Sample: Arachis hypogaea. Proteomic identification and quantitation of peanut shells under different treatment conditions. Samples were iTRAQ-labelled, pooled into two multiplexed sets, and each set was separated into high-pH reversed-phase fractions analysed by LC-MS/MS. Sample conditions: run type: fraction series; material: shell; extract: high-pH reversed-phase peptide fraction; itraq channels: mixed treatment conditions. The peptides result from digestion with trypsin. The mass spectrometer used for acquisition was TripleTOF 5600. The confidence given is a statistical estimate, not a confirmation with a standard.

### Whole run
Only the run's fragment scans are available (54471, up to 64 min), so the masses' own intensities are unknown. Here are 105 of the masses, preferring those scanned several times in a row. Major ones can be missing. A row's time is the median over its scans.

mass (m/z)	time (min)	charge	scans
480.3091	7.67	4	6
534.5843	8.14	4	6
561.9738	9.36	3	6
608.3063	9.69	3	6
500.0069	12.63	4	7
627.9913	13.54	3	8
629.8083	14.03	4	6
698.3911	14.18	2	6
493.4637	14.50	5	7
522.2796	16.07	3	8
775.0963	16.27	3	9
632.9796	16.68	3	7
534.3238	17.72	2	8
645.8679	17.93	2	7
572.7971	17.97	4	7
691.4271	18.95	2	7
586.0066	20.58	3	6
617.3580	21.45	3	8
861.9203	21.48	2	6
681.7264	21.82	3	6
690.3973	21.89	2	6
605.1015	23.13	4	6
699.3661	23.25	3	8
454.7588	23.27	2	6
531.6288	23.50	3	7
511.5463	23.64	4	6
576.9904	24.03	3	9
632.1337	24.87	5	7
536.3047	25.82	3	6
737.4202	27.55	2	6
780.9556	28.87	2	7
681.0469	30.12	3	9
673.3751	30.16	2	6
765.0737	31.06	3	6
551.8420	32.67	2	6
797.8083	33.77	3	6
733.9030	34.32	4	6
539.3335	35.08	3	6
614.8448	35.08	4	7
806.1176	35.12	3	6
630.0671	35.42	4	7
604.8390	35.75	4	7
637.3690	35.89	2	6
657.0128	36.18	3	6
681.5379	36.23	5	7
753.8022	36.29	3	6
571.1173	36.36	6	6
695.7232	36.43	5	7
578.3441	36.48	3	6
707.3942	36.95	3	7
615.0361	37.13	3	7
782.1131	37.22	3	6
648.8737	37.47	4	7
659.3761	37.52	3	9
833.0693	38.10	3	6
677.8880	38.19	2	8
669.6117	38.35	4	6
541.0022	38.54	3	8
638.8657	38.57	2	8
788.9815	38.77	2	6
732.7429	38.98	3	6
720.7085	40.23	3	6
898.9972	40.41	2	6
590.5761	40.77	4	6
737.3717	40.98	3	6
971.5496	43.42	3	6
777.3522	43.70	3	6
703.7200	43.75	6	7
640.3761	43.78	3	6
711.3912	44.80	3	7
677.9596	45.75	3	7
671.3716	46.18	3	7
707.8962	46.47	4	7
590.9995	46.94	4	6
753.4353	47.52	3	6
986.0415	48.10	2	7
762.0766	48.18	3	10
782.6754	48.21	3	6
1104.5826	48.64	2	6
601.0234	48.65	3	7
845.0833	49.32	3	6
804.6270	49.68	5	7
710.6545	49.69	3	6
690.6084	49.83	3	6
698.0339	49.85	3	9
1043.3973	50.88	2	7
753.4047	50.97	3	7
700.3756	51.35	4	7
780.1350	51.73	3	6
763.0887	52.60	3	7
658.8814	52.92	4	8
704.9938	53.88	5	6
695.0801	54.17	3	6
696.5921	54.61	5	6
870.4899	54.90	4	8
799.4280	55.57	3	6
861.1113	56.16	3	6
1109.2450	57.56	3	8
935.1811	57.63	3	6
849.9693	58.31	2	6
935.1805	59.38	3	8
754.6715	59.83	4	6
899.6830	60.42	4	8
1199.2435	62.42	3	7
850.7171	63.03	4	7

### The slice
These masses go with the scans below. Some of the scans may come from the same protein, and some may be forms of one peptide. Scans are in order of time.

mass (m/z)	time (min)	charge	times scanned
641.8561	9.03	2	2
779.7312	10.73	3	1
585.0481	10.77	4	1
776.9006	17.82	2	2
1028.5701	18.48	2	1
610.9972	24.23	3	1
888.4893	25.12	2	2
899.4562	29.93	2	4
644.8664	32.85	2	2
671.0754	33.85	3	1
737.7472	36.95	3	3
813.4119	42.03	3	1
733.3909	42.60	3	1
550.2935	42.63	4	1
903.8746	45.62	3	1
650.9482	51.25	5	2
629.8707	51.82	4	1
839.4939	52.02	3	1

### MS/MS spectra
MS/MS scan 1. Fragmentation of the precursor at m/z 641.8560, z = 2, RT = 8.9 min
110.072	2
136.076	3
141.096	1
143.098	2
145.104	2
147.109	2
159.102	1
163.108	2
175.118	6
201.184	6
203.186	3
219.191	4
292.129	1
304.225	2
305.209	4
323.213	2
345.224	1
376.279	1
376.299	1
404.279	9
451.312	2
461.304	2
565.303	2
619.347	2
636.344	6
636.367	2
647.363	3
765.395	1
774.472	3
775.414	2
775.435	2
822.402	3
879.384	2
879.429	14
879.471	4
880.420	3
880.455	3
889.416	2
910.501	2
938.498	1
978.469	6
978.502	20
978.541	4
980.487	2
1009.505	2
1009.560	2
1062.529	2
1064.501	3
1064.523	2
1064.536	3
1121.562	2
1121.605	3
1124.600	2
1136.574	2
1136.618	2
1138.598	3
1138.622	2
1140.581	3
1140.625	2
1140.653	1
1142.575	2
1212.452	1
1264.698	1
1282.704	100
Match: (+304.21)-VGGEAGYAVR
How sure: 0.99
Peak assignments: parent 1282.70; y9 879.43; b1 404.28; y1 175.12; y6 636.34; imm(Y) 136.08; b4 647.36; y8 822.40; y5 565.30; b6 775.44; b2 461.30; a1 376.28; b7 938.50; y7 765.40; y3 345.22

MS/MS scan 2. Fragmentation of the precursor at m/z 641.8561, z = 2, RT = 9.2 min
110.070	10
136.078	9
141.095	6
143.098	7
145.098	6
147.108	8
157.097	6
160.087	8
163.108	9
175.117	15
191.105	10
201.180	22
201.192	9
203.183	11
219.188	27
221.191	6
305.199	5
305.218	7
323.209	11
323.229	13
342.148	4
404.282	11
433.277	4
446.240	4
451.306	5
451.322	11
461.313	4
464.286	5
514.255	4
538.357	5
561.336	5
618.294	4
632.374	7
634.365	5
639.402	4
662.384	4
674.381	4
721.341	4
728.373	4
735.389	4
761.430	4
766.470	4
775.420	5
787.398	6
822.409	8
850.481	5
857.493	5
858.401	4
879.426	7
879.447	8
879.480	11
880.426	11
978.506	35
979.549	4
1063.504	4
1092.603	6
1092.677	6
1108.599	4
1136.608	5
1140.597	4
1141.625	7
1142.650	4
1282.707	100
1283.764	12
The same precursor as scan 1 and at about the same time. The peaks in common include that scan's b1, b6, y1, y8 and y9.
Match: (+304.21)-VGGEAGYAVR
How sure: 0.90
Peak assignments: parent 1282.71; y1 175.12; b1 404.28; imm(Y) 136.08; y8 822.41; y9 879.43; b6 775.42; b9 1108.60

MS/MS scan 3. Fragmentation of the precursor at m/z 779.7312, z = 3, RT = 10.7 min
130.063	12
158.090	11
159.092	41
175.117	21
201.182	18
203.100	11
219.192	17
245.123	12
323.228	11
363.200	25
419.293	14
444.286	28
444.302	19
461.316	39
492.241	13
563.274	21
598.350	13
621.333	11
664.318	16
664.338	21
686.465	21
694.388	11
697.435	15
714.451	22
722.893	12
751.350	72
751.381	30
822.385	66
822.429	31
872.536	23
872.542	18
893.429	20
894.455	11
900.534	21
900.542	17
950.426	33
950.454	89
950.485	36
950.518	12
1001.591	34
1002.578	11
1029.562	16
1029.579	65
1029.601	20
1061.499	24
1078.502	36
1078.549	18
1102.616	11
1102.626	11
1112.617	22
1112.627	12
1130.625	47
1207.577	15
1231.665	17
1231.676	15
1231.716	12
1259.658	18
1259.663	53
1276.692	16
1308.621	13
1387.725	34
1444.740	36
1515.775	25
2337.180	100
Match: (+304.21)-RPGVWETEQGAASTAETSR
How sure: 0.99
Peak assignments: y10 950.45; y7 751.35; y8 822.39; b6 1029.58; b8 1259.66; b7 1130.63; imm(W) 159.09; b1 461.32; y11 1078.50; b10 1444.74; b9 1387.73; y3 363.20; b11 1515.78; y11-NH3 1061.50; a5 872.54; b4 714.45; b7-H2O 1112.62; b5 900.53; y5 563.27; y1 175.12; y9 893.43; a8 1231.67; y6 664.32; y12 1207.58; b4-NH3 697.44; y13 1308.62; b3-NH3 598.35; y4 492.24; y2-NH3 245.12; a7 1102.63; b8-H2O++ 621.33; y1-NH3 158.09

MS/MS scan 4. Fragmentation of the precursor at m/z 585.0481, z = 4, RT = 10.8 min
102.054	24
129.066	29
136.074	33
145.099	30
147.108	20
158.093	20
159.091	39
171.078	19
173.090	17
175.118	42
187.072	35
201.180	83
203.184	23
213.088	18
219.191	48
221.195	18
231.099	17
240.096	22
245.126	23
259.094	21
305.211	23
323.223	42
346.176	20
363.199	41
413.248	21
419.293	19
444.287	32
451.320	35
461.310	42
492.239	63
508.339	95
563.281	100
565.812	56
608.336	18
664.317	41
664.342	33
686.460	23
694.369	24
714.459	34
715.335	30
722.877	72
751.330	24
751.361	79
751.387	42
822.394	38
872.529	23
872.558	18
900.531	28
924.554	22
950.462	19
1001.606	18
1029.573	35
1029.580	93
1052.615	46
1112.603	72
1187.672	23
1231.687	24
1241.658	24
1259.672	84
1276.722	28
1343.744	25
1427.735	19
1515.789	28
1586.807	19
Same neutral mass as scan 3, in a different charge state and at about the same time. Shared peaks include that scan's y1, y3, y4, y5, y6, y7, y8 and y10.
Match: (+304.21)-RPGVWETEQGAASTAETSR
How sure: 0.99
Peak assignments: y5 563.28; b6 1029.58; b8 1259.67; y7 751.36; b10++ 722.88; b7-H2O 1112.60; y4 492.24; b7++ 565.81; y1 175.12; b1 461.31; y3 363.20; y6 664.32; imm(W) 159.09; y8 822.39; b4 714.46; int GA 129.07; b5 900.53; b11 1515.79; b8-H2O 1241.66; imm(E) 102.05; b9++ 694.37; intact tag 305.21; a4 686.46; y2-NH3 245.13; y1-NH3 158.09; y3-NH3 346.18; b12 1586.81; b10-NH3 1427.74; y10 950.46; int ET-H2O 213.09; int ET 231.10

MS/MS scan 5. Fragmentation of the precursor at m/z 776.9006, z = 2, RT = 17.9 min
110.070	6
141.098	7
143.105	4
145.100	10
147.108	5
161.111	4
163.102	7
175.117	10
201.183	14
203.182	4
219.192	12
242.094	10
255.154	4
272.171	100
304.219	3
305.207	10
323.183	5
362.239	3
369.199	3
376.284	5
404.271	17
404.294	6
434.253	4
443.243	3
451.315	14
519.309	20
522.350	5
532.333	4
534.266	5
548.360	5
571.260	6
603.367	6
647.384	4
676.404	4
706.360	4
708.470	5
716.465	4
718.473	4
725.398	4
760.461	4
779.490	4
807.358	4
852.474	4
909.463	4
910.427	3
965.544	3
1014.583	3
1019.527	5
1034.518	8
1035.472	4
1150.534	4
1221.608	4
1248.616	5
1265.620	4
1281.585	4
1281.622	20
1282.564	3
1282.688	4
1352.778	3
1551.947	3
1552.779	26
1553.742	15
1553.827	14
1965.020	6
Match: (+304.21)-VN(+0.98)GAISGDFDPR
How sure: 0.60
Peak assignments: y2 272.17; parent 1552.78; b2 519.31; b10 1281.62; y1 175.12; a1 376.28; y4 534.27; b8 1019.53

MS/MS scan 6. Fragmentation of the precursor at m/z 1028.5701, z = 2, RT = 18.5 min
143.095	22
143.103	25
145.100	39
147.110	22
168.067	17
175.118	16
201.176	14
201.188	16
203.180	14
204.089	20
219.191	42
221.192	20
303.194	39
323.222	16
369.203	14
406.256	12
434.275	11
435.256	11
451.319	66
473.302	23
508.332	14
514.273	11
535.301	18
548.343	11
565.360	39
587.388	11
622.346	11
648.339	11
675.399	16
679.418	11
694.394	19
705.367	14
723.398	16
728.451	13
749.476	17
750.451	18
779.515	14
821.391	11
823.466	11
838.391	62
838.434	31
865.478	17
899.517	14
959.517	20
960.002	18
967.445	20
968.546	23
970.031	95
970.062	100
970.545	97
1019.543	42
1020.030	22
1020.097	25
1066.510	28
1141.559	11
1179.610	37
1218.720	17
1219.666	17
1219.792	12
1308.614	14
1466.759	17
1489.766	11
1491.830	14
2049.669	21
Match: (+304.21)-TESTN(+0.98)EVLQAINK(+304.21)
How sure: 0.99
Peak assignments: y1 451.32; b5 838.39; parent-H2O++ 1019.54; y2 565.36; b8 1179.61; b7 1066.51; b6 967.45; b2 535.30; y4 749.48; y8 1218.72; b4-H2O 705.37; b1 406.26; y2-NH3 548.34; b3 622.35; b5-NH3 821.39

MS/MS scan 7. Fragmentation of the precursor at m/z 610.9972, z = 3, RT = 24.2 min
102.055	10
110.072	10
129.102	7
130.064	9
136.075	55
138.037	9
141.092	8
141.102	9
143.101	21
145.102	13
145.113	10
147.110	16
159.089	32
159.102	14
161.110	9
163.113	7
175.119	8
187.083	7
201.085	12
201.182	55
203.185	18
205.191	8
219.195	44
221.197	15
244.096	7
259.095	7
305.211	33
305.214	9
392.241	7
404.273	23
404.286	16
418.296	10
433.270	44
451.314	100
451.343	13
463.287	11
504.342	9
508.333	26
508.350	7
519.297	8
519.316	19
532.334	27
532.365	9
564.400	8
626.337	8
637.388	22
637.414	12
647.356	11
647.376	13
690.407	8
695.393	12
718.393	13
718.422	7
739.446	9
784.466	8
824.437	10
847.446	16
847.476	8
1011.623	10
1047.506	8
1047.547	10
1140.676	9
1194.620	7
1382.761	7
Match: (+304.21)-VN(+0.98)QAEAEFWK(+304.21)
How sure: 0.98
Peak assignments: y1 451.31; intact tag 305.21; y2 637.39; b2 519.32; b1 404.29; b5 847.45; b3 647.38; b4 718.39; imm(E) 102.06; a4 690.41; b7 1047.51; y3 784.47

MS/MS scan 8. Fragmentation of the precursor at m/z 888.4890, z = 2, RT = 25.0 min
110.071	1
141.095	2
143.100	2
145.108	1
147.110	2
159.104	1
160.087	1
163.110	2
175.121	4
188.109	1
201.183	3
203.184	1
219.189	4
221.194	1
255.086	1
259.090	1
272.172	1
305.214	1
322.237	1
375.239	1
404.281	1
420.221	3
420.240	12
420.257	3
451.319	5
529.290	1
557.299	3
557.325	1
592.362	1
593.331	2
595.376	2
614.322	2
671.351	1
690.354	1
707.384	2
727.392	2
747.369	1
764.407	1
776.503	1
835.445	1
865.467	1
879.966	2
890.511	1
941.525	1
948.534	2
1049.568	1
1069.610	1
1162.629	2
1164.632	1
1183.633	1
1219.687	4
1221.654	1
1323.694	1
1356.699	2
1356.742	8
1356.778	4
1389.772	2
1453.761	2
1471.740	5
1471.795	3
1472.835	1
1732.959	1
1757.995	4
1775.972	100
Match: (+304.21)-DHGLTLQNFASIR
How sure: 0.99
Peak assignments: parent 1775.97; b1 420.24; y12 1356.74; b11-NH3 1471.74; y1 175.12; y11 1219.69; b2 557.30; y8 948.53; b3 614.32; y6 707.38; b4 727.39; parent-NH3++ 879.97; y5 593.33; y9 1049.57; intact tag 305.21; b8 1183.63; y7 835.45; b7 1069.61; y3 375.24; b6 941.53; y6-NH3 690.35; imm(H) 110.07

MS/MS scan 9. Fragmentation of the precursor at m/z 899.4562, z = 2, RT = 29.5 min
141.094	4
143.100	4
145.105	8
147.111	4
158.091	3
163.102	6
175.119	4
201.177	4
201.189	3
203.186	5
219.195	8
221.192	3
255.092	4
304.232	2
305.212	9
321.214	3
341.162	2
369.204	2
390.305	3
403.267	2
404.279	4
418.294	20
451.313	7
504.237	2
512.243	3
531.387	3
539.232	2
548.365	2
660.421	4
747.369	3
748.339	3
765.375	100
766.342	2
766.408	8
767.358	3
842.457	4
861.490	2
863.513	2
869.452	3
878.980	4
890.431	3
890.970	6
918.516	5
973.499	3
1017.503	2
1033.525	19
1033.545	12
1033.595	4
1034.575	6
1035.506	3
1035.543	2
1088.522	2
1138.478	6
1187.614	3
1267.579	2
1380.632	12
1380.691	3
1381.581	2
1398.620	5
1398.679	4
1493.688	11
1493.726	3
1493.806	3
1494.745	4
Match: (+304.21)-ILEEEDPGWYSR
How sure: 0.99
Peak assignments: y6 765.38; b1 418.29; b6 1033.55; y11 1380.63; intact tag 305.21; y9 1138.48; b5 918.52; y1 175.12; b3 660.42; parent-H2O++ 890.43; b8 1187.61; b2 531.39; y6-H2O 747.37; y6-NH3 748.34; y1-NH3 158.09; a1 390.31; int PGW 341.16

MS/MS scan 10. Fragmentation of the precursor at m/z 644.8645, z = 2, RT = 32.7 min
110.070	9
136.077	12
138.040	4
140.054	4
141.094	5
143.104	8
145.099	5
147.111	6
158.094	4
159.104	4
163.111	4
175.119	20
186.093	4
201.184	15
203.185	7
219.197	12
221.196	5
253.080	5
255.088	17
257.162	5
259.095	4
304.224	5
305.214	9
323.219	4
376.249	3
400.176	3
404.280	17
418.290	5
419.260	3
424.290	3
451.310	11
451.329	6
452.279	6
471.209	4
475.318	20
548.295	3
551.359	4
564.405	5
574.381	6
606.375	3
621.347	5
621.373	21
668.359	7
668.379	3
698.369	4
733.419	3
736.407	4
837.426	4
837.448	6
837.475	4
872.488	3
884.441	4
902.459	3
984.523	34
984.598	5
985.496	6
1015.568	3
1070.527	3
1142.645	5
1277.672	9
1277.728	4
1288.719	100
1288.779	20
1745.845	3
Match: (+304.21)-FTDFSLVR
How sure: 0.98
Peak assignments: parent 1288.72; y5 621.37; y1 175.12; intact tag 305.21; b3 668.36; y7 837.45; b1 452.28; y2-NH3 257.16; b5-H2O 884.44; y1-NH3 158.09; y6 736.41; b5 902.46; a1 424.29

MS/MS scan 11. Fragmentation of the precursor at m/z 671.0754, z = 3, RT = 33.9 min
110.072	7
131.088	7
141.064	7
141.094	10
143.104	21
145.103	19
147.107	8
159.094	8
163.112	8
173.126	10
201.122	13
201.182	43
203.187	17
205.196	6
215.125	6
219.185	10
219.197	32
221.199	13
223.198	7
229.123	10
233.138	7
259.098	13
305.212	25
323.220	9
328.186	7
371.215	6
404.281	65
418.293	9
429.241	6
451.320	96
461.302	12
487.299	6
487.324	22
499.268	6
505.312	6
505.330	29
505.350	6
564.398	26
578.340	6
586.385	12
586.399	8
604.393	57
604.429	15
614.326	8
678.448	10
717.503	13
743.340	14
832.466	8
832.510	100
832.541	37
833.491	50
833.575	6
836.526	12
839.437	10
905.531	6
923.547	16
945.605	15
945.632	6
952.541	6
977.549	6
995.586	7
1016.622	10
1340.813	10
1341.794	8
Match: unassigned

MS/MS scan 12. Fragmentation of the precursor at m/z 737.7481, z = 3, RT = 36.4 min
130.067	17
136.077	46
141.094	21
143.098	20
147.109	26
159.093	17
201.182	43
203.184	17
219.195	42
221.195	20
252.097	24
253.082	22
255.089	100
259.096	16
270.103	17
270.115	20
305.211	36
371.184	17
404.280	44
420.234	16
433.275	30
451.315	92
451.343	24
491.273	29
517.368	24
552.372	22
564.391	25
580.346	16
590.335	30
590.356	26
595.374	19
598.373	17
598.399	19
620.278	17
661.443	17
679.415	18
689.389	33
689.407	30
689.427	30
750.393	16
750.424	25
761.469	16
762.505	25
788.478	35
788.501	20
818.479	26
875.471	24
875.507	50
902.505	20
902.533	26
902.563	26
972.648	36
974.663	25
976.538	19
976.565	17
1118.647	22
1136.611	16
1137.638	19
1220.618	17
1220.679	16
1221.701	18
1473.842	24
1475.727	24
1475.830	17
Match: (+304.21)-GEVVVGGFSVTGGYFK(+304.21)
How sure: 0.99
Peak assignments: y1 451.32; y5 875.51; imm(Y) 136.08; intact tag 305.21; b5 788.48; b4 689.41; b3 590.34; b2 491.27; b7 902.53; y4 818.48; y6 976.54; y2 598.37; b9 1136.61

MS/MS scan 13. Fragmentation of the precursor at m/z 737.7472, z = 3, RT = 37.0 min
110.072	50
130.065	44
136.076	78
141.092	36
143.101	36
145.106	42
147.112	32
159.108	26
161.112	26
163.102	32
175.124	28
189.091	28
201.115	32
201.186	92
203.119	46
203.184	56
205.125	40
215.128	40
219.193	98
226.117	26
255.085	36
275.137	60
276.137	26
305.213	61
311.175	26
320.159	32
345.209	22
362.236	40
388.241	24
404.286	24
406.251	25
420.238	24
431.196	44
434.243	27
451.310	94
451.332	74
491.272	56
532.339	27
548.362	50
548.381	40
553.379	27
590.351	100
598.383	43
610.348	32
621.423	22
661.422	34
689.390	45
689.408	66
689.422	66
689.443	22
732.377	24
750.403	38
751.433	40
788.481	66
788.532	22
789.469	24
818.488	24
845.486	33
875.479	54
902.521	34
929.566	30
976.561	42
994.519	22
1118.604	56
Same precursor as scan 12. Recurring here: scan 12's b2, b4, b5, b7, y1, y2 and y4.
Match: (+304.21)-GEVVVGGFSVTGGYFK(+304.21)
How sure: 0.99
Peak assignments: b3 590.35; y1 451.31; imm(Y) 136.08; b4 689.41; b5 788.48; intact tag 305.21; b2 491.27; b9-H2O 1118.60; y5 875.48; y2 598.38; b1 362.24; b7 902.52; y4 818.49

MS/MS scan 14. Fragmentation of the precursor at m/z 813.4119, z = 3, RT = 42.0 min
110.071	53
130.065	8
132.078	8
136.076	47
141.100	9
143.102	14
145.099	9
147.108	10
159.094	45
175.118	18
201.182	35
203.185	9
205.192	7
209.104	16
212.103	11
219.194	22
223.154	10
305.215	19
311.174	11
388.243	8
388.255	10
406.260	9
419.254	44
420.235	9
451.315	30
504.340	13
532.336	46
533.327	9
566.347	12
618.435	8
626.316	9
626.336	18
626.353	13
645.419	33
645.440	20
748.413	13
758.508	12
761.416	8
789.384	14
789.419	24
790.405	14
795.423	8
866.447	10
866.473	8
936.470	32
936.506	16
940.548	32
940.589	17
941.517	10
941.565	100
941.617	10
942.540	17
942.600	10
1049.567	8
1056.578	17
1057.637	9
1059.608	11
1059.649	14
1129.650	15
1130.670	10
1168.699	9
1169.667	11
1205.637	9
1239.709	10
Match: (+304.21)-TYGYFLSSYWANDDK(+304.21)
How sure: 0.99
Peak assignments: imm(Y) 136.08; imm(W) 159.09; b5 936.47; y1 451.32; b4 789.42; intact tag 305.22; b3 626.35; y2 566.35; y5 866.45; b1 406.26; b8-H2O 1205.64; a4 761.42; b6 1049.57; y4 795.42

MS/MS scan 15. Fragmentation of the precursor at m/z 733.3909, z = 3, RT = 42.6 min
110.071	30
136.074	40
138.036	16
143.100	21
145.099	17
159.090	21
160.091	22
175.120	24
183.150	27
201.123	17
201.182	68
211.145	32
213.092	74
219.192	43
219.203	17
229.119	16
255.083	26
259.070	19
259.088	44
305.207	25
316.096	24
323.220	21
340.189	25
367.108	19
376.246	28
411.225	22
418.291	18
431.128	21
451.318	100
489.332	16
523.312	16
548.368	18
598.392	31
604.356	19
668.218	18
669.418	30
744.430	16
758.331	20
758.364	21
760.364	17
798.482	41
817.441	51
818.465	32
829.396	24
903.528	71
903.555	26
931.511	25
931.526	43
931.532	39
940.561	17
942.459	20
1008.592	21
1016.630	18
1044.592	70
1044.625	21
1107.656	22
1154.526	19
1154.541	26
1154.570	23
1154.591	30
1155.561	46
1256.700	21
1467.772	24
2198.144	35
Match: (+304.21)-RNDAGLLPDLASFDSFR
How sure: 0.90
Peak assignments: b6 931.53; b5 818.47; y10 1154.54; y1 175.12; y7 829.40; b9 1256.70; b7 1044.63; y6 758.36; y8 942.46; a7 1016.63

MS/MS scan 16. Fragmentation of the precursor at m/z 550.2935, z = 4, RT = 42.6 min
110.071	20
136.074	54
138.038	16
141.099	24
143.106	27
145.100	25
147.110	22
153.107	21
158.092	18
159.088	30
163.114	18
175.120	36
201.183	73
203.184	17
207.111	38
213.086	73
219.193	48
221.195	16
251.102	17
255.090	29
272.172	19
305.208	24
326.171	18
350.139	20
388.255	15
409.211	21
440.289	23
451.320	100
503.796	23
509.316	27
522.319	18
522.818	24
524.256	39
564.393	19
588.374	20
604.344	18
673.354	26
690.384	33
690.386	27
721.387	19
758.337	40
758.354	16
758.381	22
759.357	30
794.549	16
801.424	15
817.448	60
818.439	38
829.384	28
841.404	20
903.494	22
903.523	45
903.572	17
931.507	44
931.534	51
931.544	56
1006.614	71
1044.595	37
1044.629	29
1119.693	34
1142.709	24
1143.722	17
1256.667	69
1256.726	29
The same neutral mass as scan 15, at another charge and at about the same time. Shared peaks include that scan's b6, y1, y6 and y7.
Match: (+304.21)-RNDAGLLPDLASFDSFR
How sure: 0.99
Peak assignments: b9 1256.67; b6 931.53; y4 524.26; b5 818.44; b7 1044.60; y1 175.12; b3 690.38; y7 829.38; b3-NH3 673.35; b7++ 522.82; int LPD 326.17; y1-NH3 158.09; y6 758.35; b5-NH3 801.42

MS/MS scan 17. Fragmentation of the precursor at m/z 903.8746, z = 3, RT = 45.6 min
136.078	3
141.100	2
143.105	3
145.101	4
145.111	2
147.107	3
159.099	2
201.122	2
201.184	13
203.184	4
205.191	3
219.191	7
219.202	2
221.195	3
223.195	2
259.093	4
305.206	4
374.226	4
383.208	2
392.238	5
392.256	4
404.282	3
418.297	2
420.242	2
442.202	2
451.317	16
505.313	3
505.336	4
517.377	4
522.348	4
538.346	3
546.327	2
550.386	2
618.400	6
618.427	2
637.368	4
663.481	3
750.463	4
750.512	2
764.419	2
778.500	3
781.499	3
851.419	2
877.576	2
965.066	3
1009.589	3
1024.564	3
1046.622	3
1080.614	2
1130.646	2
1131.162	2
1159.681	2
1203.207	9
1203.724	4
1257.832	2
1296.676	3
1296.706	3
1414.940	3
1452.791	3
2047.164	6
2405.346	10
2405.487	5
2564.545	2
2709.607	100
Match: (+304.21)-SLLYVETADRPGLLVDLVK(+304.21)
How sure: 0.99
Peak assignments: parent 2709.61; y1 451.32; b16 2047.16; b1 392.24; b2 505.34; y4 778.50; y3 663.48; b6 1009.59; imm(Y) 136.08; b10 1452.79; y15++ 965.07; b9 1296.71; y16++ 1046.62; b17++ 1080.61; y9 1257.83; y2 550.39; y5 877.58; y18++ 1159.68

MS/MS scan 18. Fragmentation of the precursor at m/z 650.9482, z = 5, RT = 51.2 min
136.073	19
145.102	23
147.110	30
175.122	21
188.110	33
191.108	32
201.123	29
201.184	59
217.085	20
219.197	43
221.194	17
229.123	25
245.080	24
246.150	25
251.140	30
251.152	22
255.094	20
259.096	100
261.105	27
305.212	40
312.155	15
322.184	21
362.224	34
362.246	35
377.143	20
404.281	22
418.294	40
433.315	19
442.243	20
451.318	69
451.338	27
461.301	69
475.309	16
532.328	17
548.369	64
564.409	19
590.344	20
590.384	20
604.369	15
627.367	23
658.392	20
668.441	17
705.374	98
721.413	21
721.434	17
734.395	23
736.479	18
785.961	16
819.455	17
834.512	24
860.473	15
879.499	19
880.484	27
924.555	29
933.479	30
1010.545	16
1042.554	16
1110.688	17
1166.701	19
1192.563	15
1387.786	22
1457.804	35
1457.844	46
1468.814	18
Match: (+304.21)-GVEDIDEEFNDLIAASEESK(+304.21)K(+304.21)
How sure: 0.90
Peak assignments: b4 705.37; b2 461.30; y1 451.32; y8 1457.84; intact tag 305.21; b6 933.48; y6++ 658.39; b3 590.34; int FND 377.14; a2 433.32; y9++ 785.96

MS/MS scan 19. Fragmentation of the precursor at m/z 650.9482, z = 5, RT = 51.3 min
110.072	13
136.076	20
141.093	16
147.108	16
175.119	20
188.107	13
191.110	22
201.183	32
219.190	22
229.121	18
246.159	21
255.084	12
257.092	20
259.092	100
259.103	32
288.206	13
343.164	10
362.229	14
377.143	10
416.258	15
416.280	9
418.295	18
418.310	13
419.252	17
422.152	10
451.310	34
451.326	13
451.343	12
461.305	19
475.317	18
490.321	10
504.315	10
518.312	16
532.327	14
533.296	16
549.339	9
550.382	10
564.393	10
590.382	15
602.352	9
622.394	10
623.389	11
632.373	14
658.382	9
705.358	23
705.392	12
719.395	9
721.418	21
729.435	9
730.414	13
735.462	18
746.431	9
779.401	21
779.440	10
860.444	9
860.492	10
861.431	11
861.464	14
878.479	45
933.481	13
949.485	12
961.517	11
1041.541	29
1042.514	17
Same precursor as scan 18 and at about the same time. Recurring here: that scan's b2, b4, b6, y1 and y6++.
Match: (+304.21)-GVEDIDEEFNDLIAASEESK(+304.21)K(+304.21)
How sure: 0.90
Peak assignments: b4 705.36; b2 461.31; b1 362.23; b6 933.48; y14+++ 730.41; y1 451.33; y6++ 658.38; y8++ 729.44

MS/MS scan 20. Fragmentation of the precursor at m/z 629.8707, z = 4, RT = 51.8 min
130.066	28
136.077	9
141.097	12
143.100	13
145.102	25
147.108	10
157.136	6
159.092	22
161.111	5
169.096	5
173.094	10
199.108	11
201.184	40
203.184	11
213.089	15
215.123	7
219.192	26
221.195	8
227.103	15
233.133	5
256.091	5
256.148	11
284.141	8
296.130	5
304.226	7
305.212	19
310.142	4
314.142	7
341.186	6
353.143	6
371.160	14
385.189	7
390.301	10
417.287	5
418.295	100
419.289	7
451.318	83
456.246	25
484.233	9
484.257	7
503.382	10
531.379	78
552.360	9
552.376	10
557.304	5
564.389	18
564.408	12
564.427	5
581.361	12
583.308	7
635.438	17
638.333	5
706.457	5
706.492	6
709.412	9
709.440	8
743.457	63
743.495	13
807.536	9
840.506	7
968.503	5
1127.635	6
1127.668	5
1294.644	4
Match: (+304.21)-LLPDPWTPESGLVTAALK(+304.21)
How sure: 0.99
Peak assignments: b1 418.30; y1 451.32; b2 531.38; b4 743.46; imm(W) 159.09; intact tag 305.21; y3 635.44; int PE 227.10; int TP 199.11; a2 503.38; a1 390.30; int PWT 385.19; b5 840.51; int PESGLV 583.31; b7 1127.64

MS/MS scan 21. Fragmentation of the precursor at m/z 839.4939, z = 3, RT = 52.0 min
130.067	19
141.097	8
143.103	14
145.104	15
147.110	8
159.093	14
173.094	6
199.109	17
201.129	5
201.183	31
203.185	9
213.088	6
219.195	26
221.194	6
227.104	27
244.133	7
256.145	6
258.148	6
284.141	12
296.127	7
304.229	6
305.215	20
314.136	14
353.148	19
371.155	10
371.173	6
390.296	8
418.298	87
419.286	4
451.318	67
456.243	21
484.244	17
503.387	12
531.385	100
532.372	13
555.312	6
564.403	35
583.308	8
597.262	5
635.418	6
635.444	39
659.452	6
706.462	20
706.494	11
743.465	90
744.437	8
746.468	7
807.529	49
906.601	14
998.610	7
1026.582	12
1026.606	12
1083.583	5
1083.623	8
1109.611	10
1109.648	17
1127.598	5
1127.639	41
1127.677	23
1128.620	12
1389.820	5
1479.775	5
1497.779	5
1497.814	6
Same neutral mass as scan 20, in a different charge state and at about the same time. Shared peaks include scan 20's b1, b2, b4, b7, y1 and y3.
Match: (+304.21)-LLPDPWTPESGLVTAALK(+304.21)
How sure: 0.99
Peak assignments: b2 531.39; b4 743.47; b1 418.30; y1 451.32; y5 807.53; b7 1127.64; y3 635.44; y2 564.40; int PE 227.10; intact tag 305.22; int PESGL 484.24; int TP 199.11; b7-H2O 1109.65; imm(W) 159.09; y6 906.60; int PES 314.14; int PW 284.14; a2 503.39; b6 1026.58; int PESG 371.16; a1 390.30; int PESGLV 583.31; int PES-H2O 296.13; int PD 213.09; int SGL 258.15; int PW-CO 256.15; int TA 173.09; b11 1497.78; b11-H2O 1479.78; y11 1389.82

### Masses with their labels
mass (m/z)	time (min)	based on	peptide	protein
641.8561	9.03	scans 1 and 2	(+304.21)-VGGEAGYAVR	Long chain acyl-CoA synthetase (A0A444XHC5)
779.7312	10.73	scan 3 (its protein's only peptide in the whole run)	(+304.21)-RPGVWETEQGAASTAETSR	UBX domain-containing protein (A0A445EV51) (rests on one peptide)
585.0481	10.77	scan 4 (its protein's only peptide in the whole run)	(+304.21)-RPGVWETEQGAASTAETSR	UBX domain-containing protein (A0A445EV51) (rests on one peptide)
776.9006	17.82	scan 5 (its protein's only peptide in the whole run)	(+304.21)-VN(+0.98)GAISGDFDPR (uncertain)	RecA family profile 2 domain-containing protein (A0A445DYC5), if the peptide is right (rests on one peptide)
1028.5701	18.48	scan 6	(+304.21)-TESTN(+0.98)EVLQAINK(+304.21)	Long chain acyl-CoA synthetase (A0A444XHC5)
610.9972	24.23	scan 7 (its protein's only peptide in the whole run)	(+304.21)-VN(+0.98)QAEAEFWK(+304.21)	FAD-binding PCMH-type domain-containing protein (A0A445EDF0) (rests on one peptide)
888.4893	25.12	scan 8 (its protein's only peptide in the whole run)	(+304.21)-DHGLTLQNFASIR	FAD-binding PCMH-type domain-containing protein (A0A445EDF0) (rests on one peptide)
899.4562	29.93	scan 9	(+304.21)-ILEEEDPGWYSR	ACB domain-containing protein (A0A445CNH9)
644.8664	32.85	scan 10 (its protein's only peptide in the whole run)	(+304.21)-FTDFSLVR	Dynamin-related protein 1E (A0A445CUQ5) (rests on one peptide)
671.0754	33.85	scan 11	no label	-
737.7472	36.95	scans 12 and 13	(+304.21)-GEVVVGGFSVTGGYFK(+304.21)	Long chain acyl-CoA synthetase (A0A444XHC5)
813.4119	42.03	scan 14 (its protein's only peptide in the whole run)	(+304.21)-TYGYFLSSYWANDDK(+304.21)	Serine carboxypeptidase-like (A0A445BCE0) (rests on one peptide)
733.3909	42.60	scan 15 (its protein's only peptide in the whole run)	(+304.21)-RNDAGLLPDLASFDSFR	DYW domain-containing protein (A0A445CTG7) (rests on one peptide)
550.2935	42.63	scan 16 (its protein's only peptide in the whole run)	(+304.21)-RNDAGLLPDLASFDSFR	DYW domain-containing protein (A0A445CTG7) (rests on one peptide)
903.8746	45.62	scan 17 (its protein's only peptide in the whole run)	(+304.21)-SLLYVETADRPGLLVDLVK(+304.21)	ACT domain-containing protein ACR (A0A444XBR5) (rests on one peptide)
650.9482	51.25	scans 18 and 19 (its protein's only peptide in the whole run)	(+304.21)-GVEDIDEEFNDLIAASEESK(+304.21)K(+304.21)	Major facilitator superfamily (MFS) profile domain-containing protein (A0A445DRP0) (rests on one peptide)
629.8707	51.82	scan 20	(+304.21)-LLPDPWTPESGLVTAALK(+304.21)	Long chain acyl-CoA synthetase (A0A444XHC5)
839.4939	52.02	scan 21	(+304.21)-LLPDPWTPESGLVTAALK(+304.21)	Long chain acyl-CoA synthetase (A0A444XHC5)

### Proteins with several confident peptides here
- Scans 1, 2, 6, 12, 13, 20 and 21: 4 peptides of Long chain acyl-CoA synthetase (Ahy_B09g095788, A0A444XHC5). These scans cover residues 63-72, 531-546, 658-670 and 688-705 of its 724 residues.
- Scans 7 and 8: 2 peptides of FAD-binding PCMH-type domain-containing protein (Ahy_A02g007784, A0A445EDF0). These scans cover residues 196-208 and 404-413 of its 862 residues.